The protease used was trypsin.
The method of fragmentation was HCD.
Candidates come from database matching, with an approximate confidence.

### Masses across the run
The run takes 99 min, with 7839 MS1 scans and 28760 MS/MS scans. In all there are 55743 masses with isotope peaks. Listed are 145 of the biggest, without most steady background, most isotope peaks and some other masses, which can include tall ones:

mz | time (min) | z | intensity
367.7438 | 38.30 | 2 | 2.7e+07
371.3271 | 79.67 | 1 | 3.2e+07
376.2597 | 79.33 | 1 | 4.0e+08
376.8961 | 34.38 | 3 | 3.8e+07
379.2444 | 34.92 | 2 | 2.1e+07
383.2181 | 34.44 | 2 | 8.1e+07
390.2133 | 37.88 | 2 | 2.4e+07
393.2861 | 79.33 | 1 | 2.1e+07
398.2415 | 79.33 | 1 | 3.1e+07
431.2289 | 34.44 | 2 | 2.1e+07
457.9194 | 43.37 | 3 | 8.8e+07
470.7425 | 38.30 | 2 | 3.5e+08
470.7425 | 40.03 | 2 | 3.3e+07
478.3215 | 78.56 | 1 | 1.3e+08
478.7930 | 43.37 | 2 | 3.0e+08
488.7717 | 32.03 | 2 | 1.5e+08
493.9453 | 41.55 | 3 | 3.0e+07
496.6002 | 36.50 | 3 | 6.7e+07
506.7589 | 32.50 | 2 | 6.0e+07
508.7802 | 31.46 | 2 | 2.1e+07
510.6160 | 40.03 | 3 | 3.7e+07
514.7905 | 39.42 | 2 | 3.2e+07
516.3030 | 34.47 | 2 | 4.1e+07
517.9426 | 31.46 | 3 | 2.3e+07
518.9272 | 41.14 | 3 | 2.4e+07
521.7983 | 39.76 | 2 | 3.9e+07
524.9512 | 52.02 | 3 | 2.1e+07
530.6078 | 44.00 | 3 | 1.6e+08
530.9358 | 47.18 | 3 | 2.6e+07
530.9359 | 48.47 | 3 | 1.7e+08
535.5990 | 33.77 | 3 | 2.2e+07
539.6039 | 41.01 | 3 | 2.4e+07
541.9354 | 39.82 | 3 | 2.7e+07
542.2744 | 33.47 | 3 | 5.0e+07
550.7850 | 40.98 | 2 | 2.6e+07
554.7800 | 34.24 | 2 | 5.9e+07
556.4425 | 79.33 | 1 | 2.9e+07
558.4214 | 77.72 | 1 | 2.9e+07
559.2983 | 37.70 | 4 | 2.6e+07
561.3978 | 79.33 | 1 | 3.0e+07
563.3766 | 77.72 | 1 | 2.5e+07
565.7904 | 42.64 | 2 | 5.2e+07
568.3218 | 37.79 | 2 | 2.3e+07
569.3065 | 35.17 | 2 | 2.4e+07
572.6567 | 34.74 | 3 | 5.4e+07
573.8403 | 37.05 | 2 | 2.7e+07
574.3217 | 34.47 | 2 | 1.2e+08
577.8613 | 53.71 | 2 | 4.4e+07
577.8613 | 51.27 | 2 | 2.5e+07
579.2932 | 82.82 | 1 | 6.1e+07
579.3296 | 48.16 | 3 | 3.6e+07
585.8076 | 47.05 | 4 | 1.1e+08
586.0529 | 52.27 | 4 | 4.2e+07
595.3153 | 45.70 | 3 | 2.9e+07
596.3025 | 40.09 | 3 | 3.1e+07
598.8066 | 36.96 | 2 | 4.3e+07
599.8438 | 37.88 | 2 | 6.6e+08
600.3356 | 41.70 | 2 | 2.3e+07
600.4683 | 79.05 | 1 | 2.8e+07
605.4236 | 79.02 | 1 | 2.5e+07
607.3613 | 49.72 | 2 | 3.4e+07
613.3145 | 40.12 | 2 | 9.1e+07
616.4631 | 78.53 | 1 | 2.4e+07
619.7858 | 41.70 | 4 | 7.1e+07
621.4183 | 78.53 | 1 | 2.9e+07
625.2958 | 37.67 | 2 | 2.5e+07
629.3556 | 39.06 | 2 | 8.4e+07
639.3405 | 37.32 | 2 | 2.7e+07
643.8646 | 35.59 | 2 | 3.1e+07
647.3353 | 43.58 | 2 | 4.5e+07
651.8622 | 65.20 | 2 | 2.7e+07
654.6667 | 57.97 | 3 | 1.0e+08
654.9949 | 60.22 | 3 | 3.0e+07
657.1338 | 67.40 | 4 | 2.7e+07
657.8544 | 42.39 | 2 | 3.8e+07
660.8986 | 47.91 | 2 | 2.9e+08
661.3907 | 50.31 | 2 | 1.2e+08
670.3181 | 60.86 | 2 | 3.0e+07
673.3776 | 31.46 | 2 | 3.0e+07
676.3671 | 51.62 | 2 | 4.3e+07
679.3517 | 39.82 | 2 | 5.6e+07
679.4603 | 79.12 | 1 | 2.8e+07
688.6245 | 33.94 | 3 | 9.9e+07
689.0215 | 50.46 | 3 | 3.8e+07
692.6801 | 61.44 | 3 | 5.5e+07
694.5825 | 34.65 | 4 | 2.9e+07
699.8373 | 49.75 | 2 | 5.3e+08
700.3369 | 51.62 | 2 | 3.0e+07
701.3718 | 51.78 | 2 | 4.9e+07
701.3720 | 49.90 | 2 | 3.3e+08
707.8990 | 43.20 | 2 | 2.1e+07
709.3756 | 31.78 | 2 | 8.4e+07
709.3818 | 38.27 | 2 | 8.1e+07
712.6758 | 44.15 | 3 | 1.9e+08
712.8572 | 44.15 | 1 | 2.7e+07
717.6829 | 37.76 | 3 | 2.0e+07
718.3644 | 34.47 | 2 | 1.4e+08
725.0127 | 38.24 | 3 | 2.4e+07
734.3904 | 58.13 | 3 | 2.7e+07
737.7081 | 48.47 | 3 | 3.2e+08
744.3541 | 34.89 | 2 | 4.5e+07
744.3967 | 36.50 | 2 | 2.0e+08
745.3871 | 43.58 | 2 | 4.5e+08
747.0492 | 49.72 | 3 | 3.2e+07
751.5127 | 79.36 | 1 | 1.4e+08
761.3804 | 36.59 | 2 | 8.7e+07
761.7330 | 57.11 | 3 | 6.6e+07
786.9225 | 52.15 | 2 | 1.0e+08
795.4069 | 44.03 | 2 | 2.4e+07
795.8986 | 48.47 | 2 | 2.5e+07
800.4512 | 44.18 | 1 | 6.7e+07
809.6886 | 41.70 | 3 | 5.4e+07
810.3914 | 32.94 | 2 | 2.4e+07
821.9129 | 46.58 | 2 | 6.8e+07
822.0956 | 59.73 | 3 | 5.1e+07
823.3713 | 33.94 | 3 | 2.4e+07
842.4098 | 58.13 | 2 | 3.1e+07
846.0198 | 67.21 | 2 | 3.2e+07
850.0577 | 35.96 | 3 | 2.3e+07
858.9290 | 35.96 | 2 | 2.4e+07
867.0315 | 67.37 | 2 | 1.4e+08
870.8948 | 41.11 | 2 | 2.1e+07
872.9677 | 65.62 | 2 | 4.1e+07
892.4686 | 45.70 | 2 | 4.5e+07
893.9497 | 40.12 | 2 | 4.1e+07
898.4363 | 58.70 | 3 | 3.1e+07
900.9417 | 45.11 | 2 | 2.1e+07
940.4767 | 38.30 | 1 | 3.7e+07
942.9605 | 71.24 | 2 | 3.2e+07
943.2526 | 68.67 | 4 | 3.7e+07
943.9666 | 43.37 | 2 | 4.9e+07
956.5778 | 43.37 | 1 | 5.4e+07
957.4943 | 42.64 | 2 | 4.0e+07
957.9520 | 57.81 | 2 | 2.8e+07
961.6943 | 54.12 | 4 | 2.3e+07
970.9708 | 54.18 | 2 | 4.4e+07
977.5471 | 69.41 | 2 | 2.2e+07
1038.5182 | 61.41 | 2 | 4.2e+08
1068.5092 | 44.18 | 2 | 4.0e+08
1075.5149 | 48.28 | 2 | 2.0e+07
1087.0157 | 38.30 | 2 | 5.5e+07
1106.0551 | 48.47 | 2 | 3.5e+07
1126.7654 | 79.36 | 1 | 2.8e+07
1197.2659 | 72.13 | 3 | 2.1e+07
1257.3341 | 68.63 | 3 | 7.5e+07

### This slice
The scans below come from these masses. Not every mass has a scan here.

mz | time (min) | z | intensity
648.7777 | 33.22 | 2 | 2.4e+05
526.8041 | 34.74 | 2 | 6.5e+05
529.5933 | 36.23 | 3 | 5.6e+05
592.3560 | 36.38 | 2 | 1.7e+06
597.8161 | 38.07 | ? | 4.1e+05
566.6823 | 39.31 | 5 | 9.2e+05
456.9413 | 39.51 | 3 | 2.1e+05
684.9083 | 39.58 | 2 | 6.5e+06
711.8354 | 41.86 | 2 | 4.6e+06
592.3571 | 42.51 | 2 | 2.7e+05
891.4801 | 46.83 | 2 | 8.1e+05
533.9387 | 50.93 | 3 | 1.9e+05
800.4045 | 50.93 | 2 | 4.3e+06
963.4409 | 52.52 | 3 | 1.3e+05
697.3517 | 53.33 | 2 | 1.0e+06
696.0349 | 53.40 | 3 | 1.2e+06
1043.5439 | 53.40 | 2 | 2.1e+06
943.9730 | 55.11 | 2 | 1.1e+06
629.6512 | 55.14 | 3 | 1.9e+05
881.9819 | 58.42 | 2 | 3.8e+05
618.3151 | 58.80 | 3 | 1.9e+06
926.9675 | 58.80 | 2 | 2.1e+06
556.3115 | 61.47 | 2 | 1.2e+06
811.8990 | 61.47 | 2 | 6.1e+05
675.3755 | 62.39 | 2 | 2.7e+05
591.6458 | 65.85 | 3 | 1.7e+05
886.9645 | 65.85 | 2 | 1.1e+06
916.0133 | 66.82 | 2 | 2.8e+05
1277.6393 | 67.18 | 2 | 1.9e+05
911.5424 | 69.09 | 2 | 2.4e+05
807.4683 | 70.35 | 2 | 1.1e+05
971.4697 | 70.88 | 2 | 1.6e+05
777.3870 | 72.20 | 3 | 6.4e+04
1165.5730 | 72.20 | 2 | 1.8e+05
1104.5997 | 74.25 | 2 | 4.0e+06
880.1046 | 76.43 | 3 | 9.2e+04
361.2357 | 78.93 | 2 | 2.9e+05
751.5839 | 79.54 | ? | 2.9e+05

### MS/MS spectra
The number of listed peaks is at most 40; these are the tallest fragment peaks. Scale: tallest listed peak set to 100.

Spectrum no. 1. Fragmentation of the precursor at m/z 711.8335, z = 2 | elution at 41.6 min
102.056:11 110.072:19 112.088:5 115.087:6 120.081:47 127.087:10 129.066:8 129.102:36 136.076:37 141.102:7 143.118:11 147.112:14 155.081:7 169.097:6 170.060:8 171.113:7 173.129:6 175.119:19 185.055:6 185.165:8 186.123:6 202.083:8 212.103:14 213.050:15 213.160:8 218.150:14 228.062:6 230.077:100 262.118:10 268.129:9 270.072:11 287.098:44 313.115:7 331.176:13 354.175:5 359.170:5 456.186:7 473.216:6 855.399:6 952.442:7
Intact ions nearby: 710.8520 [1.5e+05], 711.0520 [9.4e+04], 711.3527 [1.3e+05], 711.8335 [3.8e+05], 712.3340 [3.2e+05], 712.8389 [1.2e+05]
Candidates:
* NDGIAPGGFNFDAK - 90%
Matched peaks:
  120.08 F immonium
  127.09 int(PG-CO)
  129.10 y1-H2O
  141.10 int(AP-CO)
  143.12 int(GI-CO)
  147.11 y1
  155.08 int(PG)
  169.10 int(AP)
  171.11 int(GI)
  202.08 a2
  212.10 int(PGG)
  213.05 b2-NH3
  218.15 y2
  230.08 b2
  262.12 int(FN)
  270.07 b3-NH3
  287.10 b3
  359.17 int(PGGF)
  473.22 int(PGGFN)
  855.40 y8
  952.44 y9

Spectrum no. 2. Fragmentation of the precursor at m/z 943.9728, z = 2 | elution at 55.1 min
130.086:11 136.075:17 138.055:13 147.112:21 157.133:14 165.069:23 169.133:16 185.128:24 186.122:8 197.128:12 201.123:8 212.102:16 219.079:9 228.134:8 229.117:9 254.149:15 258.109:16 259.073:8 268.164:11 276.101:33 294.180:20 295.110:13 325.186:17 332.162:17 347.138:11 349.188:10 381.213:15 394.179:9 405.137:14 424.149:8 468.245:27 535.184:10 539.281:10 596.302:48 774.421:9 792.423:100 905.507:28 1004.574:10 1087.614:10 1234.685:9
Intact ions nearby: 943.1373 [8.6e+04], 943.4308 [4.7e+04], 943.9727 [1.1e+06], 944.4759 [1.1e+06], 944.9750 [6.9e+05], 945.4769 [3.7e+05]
Candidates:
* LAM[+15.9949]QEFM[+15.9949]VLPVGASSFK - 99%
Matched peaks:
  130.09 y1-NH3
  147.11 y1
  157.13 a2
  169.13 int(PV-CO)
  185.13 b2
  197.13 int(PV)
  219.08 int(AM[+15.9949])
  228.13 int(VGA)
  254.15 int(PVG)
  258.11 int(QE)
  268.16 b3-CH4SO
  276.10 int(M[+15.9949]Q)
  294.18 y2
  295.11 int(FM[+15.9949])
  325.19 int(PVGA)
  332.16 b3
  347.14 int(AM[+15.9949]Q)
  381.21 y3
  394.18 int(FM[+15.9949]V)
  424.15 int(EFM[+15.9949])
  468.25 y4
  539.28 y5
  596.30 y6
  792.42 y8
  905.51 y9
  1004.57 y10
  1087.61 y11-CH4SO
  1234.69 y12-CH4SO

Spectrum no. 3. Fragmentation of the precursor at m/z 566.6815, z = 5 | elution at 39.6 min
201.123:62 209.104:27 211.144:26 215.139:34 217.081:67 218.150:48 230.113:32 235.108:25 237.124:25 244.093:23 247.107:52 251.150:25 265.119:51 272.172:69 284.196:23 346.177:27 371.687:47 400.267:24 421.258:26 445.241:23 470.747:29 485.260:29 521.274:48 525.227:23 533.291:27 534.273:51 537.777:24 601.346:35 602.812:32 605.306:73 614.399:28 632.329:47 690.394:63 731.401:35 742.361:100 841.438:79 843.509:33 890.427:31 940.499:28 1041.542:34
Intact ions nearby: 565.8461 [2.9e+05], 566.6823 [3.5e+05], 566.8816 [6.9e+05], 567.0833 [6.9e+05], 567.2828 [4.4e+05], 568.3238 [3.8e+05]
Candidates:
* GQPIHHFVGTSTFSEYTVVHAGC[+57.0215]VAK - 90%
Matched peaks:
  201.12 y2-NH3
  209.10 int(HA)
  211.14 int(PI)
  217.08 int(SE)
  218.15 y2
  235.11 int(FS)
  237.12 int(YT-CO)
  247.11 int(YT-H2O)
  251.15 int(IH)
  265.12 int(YT)
  371.69 y7 2+
  470.75 y9 2+
  485.26 int(PIHH)
  521.27 y10 2+
  533.29 b5
  534.27 y5
  537.78 b10 2+
  602.81 y11 2+
  605.31 y6
  632.33 int(PIHHF)
  731.40 int(PIHHFV)
  742.36 y7
  841.44 y8
  940.50 y9
  1041.54 y10

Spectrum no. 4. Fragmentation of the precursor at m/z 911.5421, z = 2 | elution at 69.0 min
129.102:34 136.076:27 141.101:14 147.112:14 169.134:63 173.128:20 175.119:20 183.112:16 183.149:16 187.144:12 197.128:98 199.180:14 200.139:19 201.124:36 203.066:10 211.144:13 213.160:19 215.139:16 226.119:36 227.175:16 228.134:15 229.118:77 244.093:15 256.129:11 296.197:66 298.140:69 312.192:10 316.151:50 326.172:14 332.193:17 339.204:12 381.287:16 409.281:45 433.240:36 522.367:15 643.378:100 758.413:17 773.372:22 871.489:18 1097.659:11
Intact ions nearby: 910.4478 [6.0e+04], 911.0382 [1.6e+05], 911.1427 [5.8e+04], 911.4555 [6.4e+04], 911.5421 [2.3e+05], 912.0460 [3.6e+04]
Candidates:
* LDSIPVVLIIDPITGQK at M+1 - 99%
Matched peaks:
  129.10 y1-H2O
  147.11 y1
  201.12 a2
  229.12 b2
  296.20 int(PVV)
  298.14 b3-H2O
  312.19 int(PIT)
  316.15 b3
  326.17 int(IDP)
  332.19 y3
  409.28 int(IPVV)
  433.24 y4
  522.37 int(PVVLI)
  643.38 y6
  871.49 y8
  1097.66 y10

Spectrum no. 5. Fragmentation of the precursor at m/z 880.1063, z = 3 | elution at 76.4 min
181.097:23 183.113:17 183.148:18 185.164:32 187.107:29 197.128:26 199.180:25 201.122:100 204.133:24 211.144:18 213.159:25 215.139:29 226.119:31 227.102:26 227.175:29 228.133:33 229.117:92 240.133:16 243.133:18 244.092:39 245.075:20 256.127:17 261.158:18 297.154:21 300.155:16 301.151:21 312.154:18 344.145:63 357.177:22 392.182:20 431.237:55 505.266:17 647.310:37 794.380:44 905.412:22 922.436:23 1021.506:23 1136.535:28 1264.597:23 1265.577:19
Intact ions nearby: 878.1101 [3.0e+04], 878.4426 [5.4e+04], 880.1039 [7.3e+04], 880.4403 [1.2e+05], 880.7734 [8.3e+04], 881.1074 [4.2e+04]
Candidates:
* VEDLYDLINSVIQDVQFTDQQR - 90%
Matched peaks:
  185.16 int(VI-CO)
  187.11 int(SV)
  199.18 int(LI-CO)
  201.12 a2
  213.16 int(VI)
  227.18 int(LI)
  228.13 int(IN)
  229.12 b2
  244.09 int(QD)
  245.08 int(ED)
  301.15 int(NSV)
  344.15 b3
  357.18 int(IQD)
  392.18 int(DLY)
  431.24 y3
  505.27 int(LYDL)
  647.31 y5
  794.38 y6
  905.41 y7-NH3
  922.44 y7
  1021.51 y8
  1136.54 y9
  1264.60 y10

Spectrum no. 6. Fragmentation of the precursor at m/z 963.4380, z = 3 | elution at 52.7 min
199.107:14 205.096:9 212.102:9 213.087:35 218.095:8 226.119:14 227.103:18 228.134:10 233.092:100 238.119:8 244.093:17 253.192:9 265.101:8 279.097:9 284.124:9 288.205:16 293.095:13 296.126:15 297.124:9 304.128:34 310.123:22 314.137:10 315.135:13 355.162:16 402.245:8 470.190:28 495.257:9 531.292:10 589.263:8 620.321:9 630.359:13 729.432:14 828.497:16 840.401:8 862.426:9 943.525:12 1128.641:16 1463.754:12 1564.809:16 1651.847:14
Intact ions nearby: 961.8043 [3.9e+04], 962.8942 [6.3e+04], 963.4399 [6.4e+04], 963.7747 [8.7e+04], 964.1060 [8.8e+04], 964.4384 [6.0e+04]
Candidates:
* YC[+57.0215]APDPEQDFSTGYEGKDVVVENLR - 90%
Matched peaks:
  288.21 y2
  402.25 y3
  531.29 y4
  630.36 y5
  729.43 y6
  828.50 y7
  943.53 y8
  1128.64 y10

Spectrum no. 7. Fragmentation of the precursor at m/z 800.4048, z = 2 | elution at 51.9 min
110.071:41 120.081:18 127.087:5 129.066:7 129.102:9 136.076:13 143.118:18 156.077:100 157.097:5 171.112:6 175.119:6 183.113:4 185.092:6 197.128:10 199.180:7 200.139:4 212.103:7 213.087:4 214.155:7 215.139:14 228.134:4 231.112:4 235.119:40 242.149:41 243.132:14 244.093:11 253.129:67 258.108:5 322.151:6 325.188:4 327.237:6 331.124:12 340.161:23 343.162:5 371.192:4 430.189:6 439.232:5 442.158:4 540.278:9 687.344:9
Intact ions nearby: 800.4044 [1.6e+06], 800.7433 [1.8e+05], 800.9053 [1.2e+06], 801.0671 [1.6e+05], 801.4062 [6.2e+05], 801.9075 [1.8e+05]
Candidates:
* AGILESDQVFTVSPH - 99%
Matched peaks:
  110.07 H immonium
  120.08 F immonium
  129.07 b2
  143.12 int(GI-CO)
  156.08 y1
  157.10 int(SP-CO)
  171.11 int(GI)
  185.09 int(SP)
  200.14 int(QV-CO)
  214.16 a3
  215.14 int(LE-CO)
  228.13 int(QV)
  235.12 y2-H2O
  242.15 b3
  243.13 int(LE)
  244.09 int(DQ)
  253.13 y2
  322.15 y3-H2O
  331.12 int(SDQ)
  340.16 y3
  343.16 int(DQV)
  439.23 y4
  540.28 y5
  687.34 y6

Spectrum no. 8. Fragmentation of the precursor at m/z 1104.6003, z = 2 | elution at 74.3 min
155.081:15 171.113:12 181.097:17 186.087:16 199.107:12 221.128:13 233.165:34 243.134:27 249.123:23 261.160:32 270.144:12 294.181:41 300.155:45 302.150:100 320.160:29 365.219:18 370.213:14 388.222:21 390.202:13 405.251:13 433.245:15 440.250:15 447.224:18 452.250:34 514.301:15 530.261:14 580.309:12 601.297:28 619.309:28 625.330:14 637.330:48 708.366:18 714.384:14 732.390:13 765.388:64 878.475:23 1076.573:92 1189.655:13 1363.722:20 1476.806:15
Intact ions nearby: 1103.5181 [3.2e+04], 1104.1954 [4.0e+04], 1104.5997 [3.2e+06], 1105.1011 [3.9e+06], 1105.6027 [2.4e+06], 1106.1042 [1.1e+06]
Candidates:
* ATFLEGIISSLPTLGAGQSAFK - 99%
Matched peaks:
  155.08 b2-H2O
  171.11 int(GI)
  181.10 int(PT-H2O)
  186.09 int(GQ)
  199.11 int(PT)
  221.13 int(TF-CO)
  233.17 int(FL-CO)
  243.13 int(LE)
  249.12 int(TF)
  261.16 int(FL)
  294.18 y2
  300.16 int(LEG)
  302.15 b3-H2O
  320.16 b3
  365.22 y3
  390.20 int(FLE)
  405.25 a4
  433.25 b4
  440.25 int(PTLGA)
  447.22 int(FLEG)
  452.25 y4
  580.31 y5
  601.30 b6-H2O
  619.31 b6
  637.33 y6
  708.37 y7
  714.38 b7-H2O
  732.39 b7
  765.39 y8
  878.48 y9
  1076.57 y11
  1189.66 y12
  1363.72 y14
  1476.81 y15

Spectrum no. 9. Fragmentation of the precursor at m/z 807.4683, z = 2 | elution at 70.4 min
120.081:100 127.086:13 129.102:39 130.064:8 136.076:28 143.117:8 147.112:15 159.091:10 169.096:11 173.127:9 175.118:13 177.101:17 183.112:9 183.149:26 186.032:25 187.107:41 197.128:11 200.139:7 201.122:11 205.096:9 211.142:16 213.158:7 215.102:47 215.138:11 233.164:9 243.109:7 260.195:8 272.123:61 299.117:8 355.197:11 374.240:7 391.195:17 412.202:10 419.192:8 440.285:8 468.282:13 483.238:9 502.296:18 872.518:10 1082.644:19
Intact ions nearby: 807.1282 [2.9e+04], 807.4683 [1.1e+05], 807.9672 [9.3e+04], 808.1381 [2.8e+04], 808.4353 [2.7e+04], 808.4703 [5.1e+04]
Candidates:
* DVGFLPISGLIGANLK - 99%
Matched peaks:
  120.08 F immonium
  129.10 y1-H2O
  147.11 y1
  173.13 int(IS-CO)
  177.10 int(GF-CO)
  183.11 int(IS-H2O)
  183.15 int(LP-CO)
  187.11 a2
  201.12 int(IS)
  205.10 int(GF)
  211.14 int(LP)
  215.10 b2
  243.11 int(GAN)
  260.20 y2
  272.12 b3
  355.20 int(PISG)
  374.24 y3
  391.20 a4
  419.19 b4
  468.28 int(PISGL)
  502.30 y5
  872.52 y9
  1082.64 y11

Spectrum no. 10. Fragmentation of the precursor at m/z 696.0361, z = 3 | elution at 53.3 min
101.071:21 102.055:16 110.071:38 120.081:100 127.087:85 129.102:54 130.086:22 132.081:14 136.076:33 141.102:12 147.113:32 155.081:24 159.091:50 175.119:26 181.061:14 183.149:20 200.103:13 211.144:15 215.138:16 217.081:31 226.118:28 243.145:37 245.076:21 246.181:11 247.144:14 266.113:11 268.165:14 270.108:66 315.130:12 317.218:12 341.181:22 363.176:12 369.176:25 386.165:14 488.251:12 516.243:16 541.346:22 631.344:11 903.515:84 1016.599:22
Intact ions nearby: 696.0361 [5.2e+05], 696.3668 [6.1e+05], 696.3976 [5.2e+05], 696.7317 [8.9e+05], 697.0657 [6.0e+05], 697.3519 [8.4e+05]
Candidates:
* VGDGFSEGVVQGPLINEAAVK - 60%
Matched peaks:
  101.07 Q immonium
  102.06 E immonium
  120.08 F immonium
  129.10 a2
  130.09 y1-NH3
  147.11 y1
  246.18 y2
  268.17 int(GPL)
  315.13 int(NEA)
  317.22 y3
  386.17 int(NEAA)
  631.34 y6

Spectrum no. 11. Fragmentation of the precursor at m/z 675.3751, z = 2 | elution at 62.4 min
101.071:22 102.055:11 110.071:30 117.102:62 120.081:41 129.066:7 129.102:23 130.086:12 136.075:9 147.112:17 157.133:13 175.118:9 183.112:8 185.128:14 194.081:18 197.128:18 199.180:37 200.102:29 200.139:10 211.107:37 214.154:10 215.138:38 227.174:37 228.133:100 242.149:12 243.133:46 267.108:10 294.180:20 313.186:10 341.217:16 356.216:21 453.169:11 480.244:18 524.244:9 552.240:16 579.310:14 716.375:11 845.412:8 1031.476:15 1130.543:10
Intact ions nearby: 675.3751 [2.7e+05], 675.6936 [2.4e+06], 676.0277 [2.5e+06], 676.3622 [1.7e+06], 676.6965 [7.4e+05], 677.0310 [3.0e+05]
Candidates:
* LADTGAIVSLFSR - 25%
* LADTGALVSLFSR - 25%
Leucine and isoleucine cannot be told apart here.
Matched peaks for the leading candidate:
  120.08 F immonium
  157.13 a2
  175.12 y1
  185.13 b2
Likely interfering peptide: VQLLEIAQVADEHVGEFK/3 at m/z 675.69, with y1 147.11, b2 228.13, y2 294.18, b3 341.22, y4 480.24, y5 579.31, y6 716.38, y7 845.41, y9 1031.48, y10 1130.54

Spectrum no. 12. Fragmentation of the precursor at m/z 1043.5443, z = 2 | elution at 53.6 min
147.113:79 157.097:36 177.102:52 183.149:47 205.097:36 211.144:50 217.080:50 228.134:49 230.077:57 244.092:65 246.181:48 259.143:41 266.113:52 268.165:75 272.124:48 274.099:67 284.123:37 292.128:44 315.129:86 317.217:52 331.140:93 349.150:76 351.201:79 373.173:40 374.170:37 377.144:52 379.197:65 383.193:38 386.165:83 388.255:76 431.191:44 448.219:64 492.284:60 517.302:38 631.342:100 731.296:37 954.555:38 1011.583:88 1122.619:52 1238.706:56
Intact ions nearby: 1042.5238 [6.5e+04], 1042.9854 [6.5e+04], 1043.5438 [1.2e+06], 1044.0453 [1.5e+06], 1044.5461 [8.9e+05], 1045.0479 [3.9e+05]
Candidates:
* VGDGFSEGVVQGPLINEAAVK - 99%
Matched peaks:
  147.11 y1
  157.10 b2
  230.08 int(GDG)
  246.18 y2
  268.17 int(GPL)
  272.12 b3
  292.13 int(GFS)
  315.13 int(NEA)
  317.22 y3
  373.17 int(SEGV)
  377.14 int(GDGF)
  386.17 int(NEAA)
  388.26 y4
  517.30 y5
  631.34 y6
  731.30 b8-H2O
  954.56 y9
  1011.58 y10
  1122.62 y11-NH3
  1238.71 y12

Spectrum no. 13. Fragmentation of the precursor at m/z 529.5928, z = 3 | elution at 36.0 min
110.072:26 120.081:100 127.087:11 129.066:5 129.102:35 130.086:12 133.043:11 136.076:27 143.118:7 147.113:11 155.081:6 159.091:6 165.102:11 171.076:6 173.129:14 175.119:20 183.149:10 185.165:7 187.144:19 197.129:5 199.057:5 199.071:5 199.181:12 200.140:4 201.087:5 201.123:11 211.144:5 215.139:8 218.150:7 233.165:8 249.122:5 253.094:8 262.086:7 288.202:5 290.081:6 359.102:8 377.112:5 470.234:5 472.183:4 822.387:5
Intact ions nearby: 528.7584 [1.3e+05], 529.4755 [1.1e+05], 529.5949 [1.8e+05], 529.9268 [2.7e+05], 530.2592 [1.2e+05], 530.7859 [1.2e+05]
Candidates:
* C[+57.0215]ESLIIQC[+57.0215]LHDAK - 90%
Matched peaks:
  110.07 H immonium
  129.10 y1-H2O
  130.09 y1-NH3
  133.04 a1
  147.11 y1
  200.14 y2-H2O
  201.12 y2-NH3
  218.15 y2
  262.09 a2
  290.08 b2
  359.10 b3-H2O
  377.11 b3
  470.23 y4
  472.18 b4-H2O

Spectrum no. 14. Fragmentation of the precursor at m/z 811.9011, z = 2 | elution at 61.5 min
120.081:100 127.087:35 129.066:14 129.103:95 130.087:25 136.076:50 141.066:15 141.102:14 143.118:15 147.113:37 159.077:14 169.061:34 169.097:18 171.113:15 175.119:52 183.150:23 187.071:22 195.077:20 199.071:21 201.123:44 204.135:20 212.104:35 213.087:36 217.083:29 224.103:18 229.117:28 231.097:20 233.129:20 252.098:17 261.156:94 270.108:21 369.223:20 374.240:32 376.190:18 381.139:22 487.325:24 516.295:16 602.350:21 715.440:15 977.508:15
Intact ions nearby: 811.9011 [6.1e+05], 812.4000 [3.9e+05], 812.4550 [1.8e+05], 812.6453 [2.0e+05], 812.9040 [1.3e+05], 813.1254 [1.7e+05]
Candidates:
* EGTESEQFLDLLGGK - 99%
Matched peaks:
  120.08 F immonium
  129.10 y1-H2O
  130.09 y1-NH3
  147.11 y1
  159.08 a2
  169.06 b2-H2O
  187.07 b2
  204.14 y2
  261.16 y3
  270.11 b3-H2O
  374.24 y4
  376.19 int(FLD)
  487.33 y5
  602.35 y6
  715.44 y7

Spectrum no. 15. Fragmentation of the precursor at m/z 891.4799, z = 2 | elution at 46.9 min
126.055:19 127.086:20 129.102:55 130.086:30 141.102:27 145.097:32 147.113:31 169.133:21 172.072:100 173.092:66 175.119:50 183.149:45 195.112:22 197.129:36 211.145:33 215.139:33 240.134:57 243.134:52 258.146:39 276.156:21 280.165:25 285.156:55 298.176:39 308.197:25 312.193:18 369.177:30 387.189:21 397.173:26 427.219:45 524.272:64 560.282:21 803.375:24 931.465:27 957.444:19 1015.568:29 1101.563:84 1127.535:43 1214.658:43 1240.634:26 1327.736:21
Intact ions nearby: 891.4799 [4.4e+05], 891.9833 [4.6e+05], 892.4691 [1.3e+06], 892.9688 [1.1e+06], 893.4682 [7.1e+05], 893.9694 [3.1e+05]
Candidates:
* TAAPPLTDPVTLTVEEK - 90%
Matched peaks:
  129.10 y1-H2O
  130.09 y1-NH3
  145.10 a2
  147.11 y1
  173.09 b2
  258.15 y2-H2O
  276.16 y2
  387.19 y3-H2O
  1015.57 y9

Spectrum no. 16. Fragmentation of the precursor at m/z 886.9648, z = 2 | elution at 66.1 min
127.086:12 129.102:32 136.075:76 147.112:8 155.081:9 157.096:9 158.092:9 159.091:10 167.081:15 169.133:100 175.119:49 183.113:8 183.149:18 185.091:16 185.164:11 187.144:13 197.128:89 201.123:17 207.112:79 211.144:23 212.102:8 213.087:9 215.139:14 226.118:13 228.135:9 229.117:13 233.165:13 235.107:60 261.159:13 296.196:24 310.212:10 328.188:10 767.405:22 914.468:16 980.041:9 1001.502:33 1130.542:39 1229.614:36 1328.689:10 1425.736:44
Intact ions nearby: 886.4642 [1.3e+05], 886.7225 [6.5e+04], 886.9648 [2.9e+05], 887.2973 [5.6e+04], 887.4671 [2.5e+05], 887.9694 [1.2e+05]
Candidates:
* AYLPVVESFGFSSTLR - 99%
Matched peaks:
  136.08 Y immonium
  158.09 y1-NH3
  169.13 int(PV-CO)
  175.12 y1
  183.15 int(LP-CO)
  187.14 int(TL-CO)
  197.13 int(PV)
  201.12 int(VE-CO)
  207.11 a2
  211.14 int(LP)
  215.14 int(TL)
  229.12 int(VE)
  235.11 b2
  296.20 int(PVV)
  310.21 int(LPV)
  328.19 int(VVE)
  767.41 y7
  914.47 y8
  1001.50 y9
  1130.54 y10
  1229.61 y11
  1328.69 y12
  1425.74 y13

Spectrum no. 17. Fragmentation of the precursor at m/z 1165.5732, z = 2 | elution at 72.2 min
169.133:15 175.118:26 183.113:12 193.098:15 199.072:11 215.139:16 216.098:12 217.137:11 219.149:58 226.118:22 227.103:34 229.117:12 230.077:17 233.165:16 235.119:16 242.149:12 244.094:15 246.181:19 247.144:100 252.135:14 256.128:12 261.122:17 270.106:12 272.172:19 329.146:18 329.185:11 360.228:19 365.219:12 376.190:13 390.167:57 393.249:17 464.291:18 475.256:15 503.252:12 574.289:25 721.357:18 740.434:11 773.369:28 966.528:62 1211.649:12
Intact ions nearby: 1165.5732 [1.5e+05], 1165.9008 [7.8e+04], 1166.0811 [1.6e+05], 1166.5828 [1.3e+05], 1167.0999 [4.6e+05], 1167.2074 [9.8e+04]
Candidates:
* VFIMDNC[+57.0215]EELIPEYLAFVK - 90%
Matched peaks:
  219.15 a2
  246.18 y2
  247.14 b2
  360.23 b3
  390.17 int(PEY)
  393.25 y3
  464.29 y4
  503.25 int(IPEY)
  574.29 int(PEYLA)
  721.36 int(PEYLAF)
  740.43 y6
  966.53 y8

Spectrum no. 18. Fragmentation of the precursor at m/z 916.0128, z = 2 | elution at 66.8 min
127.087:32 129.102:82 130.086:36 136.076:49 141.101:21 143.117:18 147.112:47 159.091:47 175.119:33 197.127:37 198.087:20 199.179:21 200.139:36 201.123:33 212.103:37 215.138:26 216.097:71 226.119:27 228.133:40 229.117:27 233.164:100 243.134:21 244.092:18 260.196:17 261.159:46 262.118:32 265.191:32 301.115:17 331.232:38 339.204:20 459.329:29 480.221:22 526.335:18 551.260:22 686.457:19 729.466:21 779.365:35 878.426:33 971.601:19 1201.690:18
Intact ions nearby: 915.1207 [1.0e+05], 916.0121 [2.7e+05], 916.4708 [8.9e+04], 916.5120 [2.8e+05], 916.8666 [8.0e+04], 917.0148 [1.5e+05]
Candidates: no peptide assigned

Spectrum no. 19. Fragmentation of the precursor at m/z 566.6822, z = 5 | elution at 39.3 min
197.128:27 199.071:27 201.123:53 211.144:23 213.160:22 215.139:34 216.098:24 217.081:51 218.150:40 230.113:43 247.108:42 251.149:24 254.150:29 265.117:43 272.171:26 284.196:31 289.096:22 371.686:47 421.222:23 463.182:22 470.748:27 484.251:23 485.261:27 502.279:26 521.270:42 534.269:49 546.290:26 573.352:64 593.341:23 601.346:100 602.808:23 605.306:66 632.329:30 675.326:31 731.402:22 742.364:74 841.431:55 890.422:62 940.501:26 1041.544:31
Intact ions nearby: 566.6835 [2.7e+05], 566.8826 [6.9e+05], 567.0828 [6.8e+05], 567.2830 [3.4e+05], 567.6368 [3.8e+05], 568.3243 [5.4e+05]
Same precursor as scan 3 and at about the same time. Recurring here: scan 3's y6, y7, y7 2+, y8, y9, y9 2+, y10 and y11 2+.
Candidates:
* GQPIHHFVGTSTFSEYTVVHAGC[+57.0215]VAK - 90%
Matched peaks:
  201.12 y2-NH3
  218.15 y2
  289.10 int(AGC[+57.0215])
  371.69 y7 2+
  421.22 y8 2+
  470.75 y9 2+
  485.26 int(PIHH)
  534.27 y5
  602.81 y11 2+
  605.31 y6
  632.33 int(PIHHF)
  742.36 y7
  841.43 y8
  940.50 y9
  1041.54 y10

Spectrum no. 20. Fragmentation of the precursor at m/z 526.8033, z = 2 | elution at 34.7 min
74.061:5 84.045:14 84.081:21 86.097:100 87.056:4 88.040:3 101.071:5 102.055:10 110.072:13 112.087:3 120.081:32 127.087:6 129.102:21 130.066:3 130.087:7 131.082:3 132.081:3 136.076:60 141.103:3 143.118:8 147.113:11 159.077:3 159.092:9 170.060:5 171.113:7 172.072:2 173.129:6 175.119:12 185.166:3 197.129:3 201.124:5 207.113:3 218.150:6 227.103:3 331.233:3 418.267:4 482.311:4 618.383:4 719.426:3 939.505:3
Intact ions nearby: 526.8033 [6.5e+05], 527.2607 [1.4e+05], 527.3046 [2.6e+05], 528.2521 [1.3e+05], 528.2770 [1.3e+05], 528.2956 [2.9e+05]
Candidates:
* LGYTSLSLAK - 99%
Matched peaks:
  74.06 T immonium
  84.08 K-NH3 immonium
  86.10 L/I immonium
  129.10 y1-H2O
  130.09 y1-NH3
  136.08 Y immonium
  143.12 a2
  147.11 y1
  171.11 b2
  201.12 y2-NH3
  218.15 y2
  331.23 y3
  418.27 y4
  618.38 y6
  719.43 y7
  939.51 y9

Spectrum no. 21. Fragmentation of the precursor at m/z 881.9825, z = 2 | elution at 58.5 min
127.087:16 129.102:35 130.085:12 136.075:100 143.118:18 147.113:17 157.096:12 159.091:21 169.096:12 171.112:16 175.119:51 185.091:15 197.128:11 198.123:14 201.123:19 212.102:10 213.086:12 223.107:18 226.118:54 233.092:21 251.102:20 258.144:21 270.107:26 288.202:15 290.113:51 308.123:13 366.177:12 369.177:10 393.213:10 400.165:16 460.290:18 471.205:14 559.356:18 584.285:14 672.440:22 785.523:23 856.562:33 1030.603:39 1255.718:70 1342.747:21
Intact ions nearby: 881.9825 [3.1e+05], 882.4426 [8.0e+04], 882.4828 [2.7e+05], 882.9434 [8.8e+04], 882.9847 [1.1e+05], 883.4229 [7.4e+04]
Candidates:
* YSGLTPQC[+57.0215]AIIVATIR - 99%
Matched peaks:
  136.08 Y immonium
  143.12 int(GL-CO)
  171.11 int(GL)
  175.12 y1
  198.12 int(PQ-CO)
  223.11 a2
  226.12 int(PQ)
  233.09 b2-H2O
  251.10 b2
  258.14 int(SGL)
  288.20 y2
  290.11 b3-H2O
  308.12 b3
  460.29 y4
  559.36 y5
  672.44 y6
  785.52 y7
  856.56 y8
  1342.75 y12

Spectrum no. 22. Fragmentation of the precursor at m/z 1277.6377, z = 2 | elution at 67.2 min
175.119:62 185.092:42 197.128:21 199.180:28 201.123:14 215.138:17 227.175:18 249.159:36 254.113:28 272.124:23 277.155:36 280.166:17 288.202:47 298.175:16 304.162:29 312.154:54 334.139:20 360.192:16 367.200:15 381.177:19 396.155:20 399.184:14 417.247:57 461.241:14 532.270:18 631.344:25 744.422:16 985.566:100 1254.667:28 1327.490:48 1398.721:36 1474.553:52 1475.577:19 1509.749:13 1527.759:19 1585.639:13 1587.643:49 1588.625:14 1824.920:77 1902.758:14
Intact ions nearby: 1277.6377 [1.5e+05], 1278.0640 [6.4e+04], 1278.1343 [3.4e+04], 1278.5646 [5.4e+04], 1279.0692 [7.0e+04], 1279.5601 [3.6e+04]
Candidates:
* YLTTSYPSLEGSGPDGLALVDELR at M+1 - 99%
Matched peaks:
  175.12 y1
  185.09 int(PS)
  197.13 int(LT-H2O)
  201.12 int(SL)
  215.14 int(LT)
  249.16 a2
  277.16 b2
  280.17 int(PSL-H2O)
  288.20 y2
  298.18 int(PSL)
  360.19 b3-H2O
  417.25 y3
  461.24 b4-H2O
  532.27 y4
  631.34 y5
  744.42 y6
  985.57 y9
  1254.67 y12
  1398.72 y14
  1509.75 y15-H2O
  1527.76 y15
  1824.92 y18

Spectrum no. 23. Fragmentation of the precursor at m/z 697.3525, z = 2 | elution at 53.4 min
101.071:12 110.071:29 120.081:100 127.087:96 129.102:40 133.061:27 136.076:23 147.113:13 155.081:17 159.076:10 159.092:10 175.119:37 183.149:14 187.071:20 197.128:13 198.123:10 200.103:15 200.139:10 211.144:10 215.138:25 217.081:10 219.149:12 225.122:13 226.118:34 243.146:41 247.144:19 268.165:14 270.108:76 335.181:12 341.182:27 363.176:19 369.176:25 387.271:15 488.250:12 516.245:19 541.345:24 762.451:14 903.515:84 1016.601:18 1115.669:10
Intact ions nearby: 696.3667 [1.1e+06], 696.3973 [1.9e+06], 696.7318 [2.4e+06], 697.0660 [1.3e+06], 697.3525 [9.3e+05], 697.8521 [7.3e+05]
Candidates:
* ADDTTQFLDVIR - 90%
Matched peaks:
  101.07 Q immonium
  120.08 F immonium
  159.08 a2
  175.12 y1
  187.07 b2
  387.27 y3
  762.45 y6

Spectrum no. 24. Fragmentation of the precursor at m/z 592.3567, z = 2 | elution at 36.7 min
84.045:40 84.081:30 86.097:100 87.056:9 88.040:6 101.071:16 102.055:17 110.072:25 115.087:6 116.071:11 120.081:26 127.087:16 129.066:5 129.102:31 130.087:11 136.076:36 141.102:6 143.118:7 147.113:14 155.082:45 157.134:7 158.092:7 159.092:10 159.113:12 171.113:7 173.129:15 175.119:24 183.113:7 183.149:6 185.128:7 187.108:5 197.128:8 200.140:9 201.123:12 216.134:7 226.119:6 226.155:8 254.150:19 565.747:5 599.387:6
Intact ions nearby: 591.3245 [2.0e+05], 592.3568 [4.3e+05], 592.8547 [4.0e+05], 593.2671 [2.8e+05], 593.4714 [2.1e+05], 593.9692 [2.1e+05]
Candidates:
* PGVIGSVVQTVK - 35%
Matched peaks:
  84.05 Q-NH3 immonium
  84.08 K-NH3 immonium
  86.10 L/I immonium
  101.07 Q immonium
  127.09 a2
  129.10 y1-H2O
  130.09 y1-NH3
  147.11 y1
  155.08 b2
  226.16 a3
  254.15 b3

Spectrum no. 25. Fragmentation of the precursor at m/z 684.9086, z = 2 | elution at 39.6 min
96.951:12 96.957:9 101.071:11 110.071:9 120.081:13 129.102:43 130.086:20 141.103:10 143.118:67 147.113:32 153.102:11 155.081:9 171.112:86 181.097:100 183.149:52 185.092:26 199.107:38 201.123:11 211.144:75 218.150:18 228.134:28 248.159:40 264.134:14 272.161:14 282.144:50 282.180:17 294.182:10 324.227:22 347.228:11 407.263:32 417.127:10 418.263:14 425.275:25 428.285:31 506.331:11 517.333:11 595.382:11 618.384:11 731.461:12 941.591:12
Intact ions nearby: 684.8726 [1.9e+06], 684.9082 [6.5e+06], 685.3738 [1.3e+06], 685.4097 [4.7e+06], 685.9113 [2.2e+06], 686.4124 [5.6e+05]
Candidates:
* GAPTTPLITVAVTK - 99%
Matched peaks:
  101.07 a2
  129.10 y1-H2O
  130.09 y1-NH3
  147.11 y1
  248.16 y2
  347.23 y3
  418.26 y4
  517.33 y5
  618.38 y6
  731.46 y7
  941.59 y9

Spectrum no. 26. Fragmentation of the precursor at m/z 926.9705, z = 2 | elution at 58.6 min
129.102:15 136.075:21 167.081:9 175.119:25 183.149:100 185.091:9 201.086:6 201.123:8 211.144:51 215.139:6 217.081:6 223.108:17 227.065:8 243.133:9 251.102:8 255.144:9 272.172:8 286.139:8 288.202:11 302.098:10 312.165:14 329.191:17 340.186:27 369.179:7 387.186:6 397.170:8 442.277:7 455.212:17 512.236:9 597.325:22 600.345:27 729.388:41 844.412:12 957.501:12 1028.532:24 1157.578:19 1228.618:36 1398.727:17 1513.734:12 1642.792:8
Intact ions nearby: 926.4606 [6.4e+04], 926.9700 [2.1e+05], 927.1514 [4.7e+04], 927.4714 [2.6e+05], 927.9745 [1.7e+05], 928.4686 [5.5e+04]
Candidates:
* PLEDGLAEAIDEGTIGPR - 99%
Matched peaks:
  175.12 y1
  183.15 a2
  201.09 int(AE)
  211.14 b2
  215.14 int(TI)
  243.13 int(LE)
  255.14 y2-NH3
  272.17 y2
  286.14 int(DGL)
  302.10 int(EDG)
  312.17 y3-NH3
  329.19 y3
  340.19 b3
  442.28 y4
  455.21 b4
  512.24 b5
  600.35 y6
  729.39 y7
  844.41 y8
  957.50 y9
  1028.53 y10
  1157.58 y11
  1228.62 y12
  1398.73 y14
  1513.73 y15
  1642.79 y16

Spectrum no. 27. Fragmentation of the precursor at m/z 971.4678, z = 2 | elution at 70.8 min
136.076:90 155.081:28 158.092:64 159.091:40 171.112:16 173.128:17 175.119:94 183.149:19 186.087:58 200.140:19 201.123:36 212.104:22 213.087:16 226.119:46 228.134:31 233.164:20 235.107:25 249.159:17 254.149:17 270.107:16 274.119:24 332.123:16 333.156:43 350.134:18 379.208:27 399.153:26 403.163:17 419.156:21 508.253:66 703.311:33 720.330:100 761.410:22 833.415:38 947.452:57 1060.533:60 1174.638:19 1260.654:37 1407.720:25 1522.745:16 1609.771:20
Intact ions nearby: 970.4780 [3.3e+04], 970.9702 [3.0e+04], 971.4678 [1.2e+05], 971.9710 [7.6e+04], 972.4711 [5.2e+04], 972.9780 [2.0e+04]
Candidates:
* NAFSDFSLLNLPDE[+57.0215]FR - 50%
Matched peaks:
  158.09 a2
  173.13 int(SL-CO)
  175.12 y1
  186.09 b2
  200.14 int(LN-CO)
  201.12 int(SL)
  213.09 int(PD)
  228.13 int(LN)
  235.11 int(FS)
  332.12 int(FSD-H2O)
  333.16 b3
  350.13 int(FSD)
  403.16 b4-NH3
  508.25 y3
  703.31 y5-NH3
  720.33 y5
  833.42 y6
  947.45 y7
  1060.53 y8
  1260.65 y10
  1407.72 y11
  1522.75 y12
  1609.77 y13

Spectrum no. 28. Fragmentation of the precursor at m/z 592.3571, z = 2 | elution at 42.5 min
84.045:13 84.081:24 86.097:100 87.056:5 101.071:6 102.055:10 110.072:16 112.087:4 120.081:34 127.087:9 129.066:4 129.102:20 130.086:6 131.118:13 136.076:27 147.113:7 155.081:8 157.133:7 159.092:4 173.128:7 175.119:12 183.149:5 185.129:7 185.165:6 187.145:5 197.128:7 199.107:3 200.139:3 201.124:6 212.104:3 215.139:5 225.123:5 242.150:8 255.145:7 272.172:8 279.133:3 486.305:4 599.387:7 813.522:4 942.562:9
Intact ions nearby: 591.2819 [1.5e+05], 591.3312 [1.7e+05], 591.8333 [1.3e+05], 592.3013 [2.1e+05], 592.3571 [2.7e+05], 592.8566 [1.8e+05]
Candidates:
* LQETILTIPR - 99%
Matched peaks:
  84.05 E-H2O immonium
  86.10 L/I immonium
  101.07 Q immonium
  102.06 E immonium
  112.09 R-NH3 immonium
  175.12 y1
  225.12 b2-NH3
  242.15 b2
  255.15 y2-NH3
  272.17 y2
  486.31 y4
  599.39 y5
  813.52 y7
  942.56 y8

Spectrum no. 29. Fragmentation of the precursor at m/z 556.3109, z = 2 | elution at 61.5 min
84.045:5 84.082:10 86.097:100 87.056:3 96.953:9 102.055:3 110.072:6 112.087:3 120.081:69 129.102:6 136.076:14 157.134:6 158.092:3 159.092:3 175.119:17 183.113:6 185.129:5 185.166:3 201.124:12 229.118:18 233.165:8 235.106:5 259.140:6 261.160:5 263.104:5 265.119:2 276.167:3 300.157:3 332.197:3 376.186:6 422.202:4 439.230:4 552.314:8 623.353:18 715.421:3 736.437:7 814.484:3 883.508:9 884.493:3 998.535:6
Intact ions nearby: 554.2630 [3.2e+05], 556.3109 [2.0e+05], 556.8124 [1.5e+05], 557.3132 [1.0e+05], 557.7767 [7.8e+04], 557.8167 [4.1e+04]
Candidates:
* IDFLALYTR - 99%
Matched peaks:
  86.10 L/I immonium
  112.09 R-NH3 immonium
  120.08 F immonium
  136.08 Y immonium
  157.13 int(LA-CO)
  158.09 y1-NH3
  175.12 y1
  185.13 int(LA)
  201.12 a2
  229.12 b2
  233.17 int(FL-CO)
  235.11 int(DF-CO)
  259.14 y2-NH3
  261.16 int(FL)
  263.10 int(DF)
  265.12 int(YT)
  276.17 y2
  332.20 int(FLA)
  376.19 b3
  422.20 y3-NH3
  439.23 y3
  552.31 y4
  623.35 y5
  736.44 y6
  883.51 y7
  998.54 y8

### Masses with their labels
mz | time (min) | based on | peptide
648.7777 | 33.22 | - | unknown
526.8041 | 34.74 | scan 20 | LGYTSLSLAK
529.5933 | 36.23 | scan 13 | C[+57.0215]ESLIIQC[+57.0215]LHDAK
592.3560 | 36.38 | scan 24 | PGVIGSVVQTVK (only a guess)
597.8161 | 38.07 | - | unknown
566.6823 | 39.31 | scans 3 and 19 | GQPIHHFVGTSTFSEYTVVHAGC[+57.0215]VAK
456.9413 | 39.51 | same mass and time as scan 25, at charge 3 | GAPTTPLITVAVTK
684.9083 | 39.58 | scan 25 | GAPTTPLITVAVTK
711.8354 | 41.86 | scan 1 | NDGIAPGGFNFDAK
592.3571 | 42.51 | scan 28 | LQETILTIPR
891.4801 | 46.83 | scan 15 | TAAPPLTDPVTLTVEEK
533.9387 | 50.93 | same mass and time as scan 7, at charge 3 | AGILESDQVFTVSPH
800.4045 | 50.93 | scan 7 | AGILESDQVFTVSPH
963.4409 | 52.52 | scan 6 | YC[+57.0215]APDPEQDFSTGYEGKDVVVENLR
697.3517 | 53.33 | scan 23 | ADDTTQFLDVIR
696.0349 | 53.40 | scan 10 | VGDGFSEGVVQGPLINEAAVK (uncertain)
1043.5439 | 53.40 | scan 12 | VGDGFSEGVVQGPLINEAAVK
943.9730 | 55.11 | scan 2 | LAM[+15.9949]QEFM[+15.9949]VLPVGASSFK
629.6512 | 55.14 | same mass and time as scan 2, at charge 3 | LAM[+15.9949]QEFM[+15.9949]VLPVGASSFK
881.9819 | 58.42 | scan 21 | YSGLTPQC[+57.0215]AIIVATIR
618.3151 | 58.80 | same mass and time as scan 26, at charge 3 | PLEDGLAEAIDEGTIGPR
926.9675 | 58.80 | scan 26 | PLEDGLAEAIDEGTIGPR
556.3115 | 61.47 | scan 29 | IDFLALYTR
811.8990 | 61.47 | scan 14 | EGTESEQFLDLLGGK
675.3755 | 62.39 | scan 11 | LADTGAIVSLFSR (only a guess)
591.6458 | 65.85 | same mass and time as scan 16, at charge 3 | AYLPVVESFGFSSTLR
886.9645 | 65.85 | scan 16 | AYLPVVESFGFSSTLR
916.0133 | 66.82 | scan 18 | unknown
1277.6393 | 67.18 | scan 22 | YLTTSYPSLEGSGPDGLALVDELR at M+1
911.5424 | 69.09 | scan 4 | LDSIPVVLIIDPITGQK at M+1
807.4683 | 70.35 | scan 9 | DVGFLPISGLIGANLK
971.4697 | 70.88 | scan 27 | NAFSDFSLLNLPDE[+57.0215]FR (only a guess)
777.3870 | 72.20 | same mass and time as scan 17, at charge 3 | VFIMDNC[+57.0215]EELIPEYLAFVK
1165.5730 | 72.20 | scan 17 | VFIMDNC[+57.0215]EELIPEYLAFVK
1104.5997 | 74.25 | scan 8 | ATFLEGIISSLPTLGAGQSAFK
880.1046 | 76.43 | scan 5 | VEDLYDLINSVIQDVQFTDQQR
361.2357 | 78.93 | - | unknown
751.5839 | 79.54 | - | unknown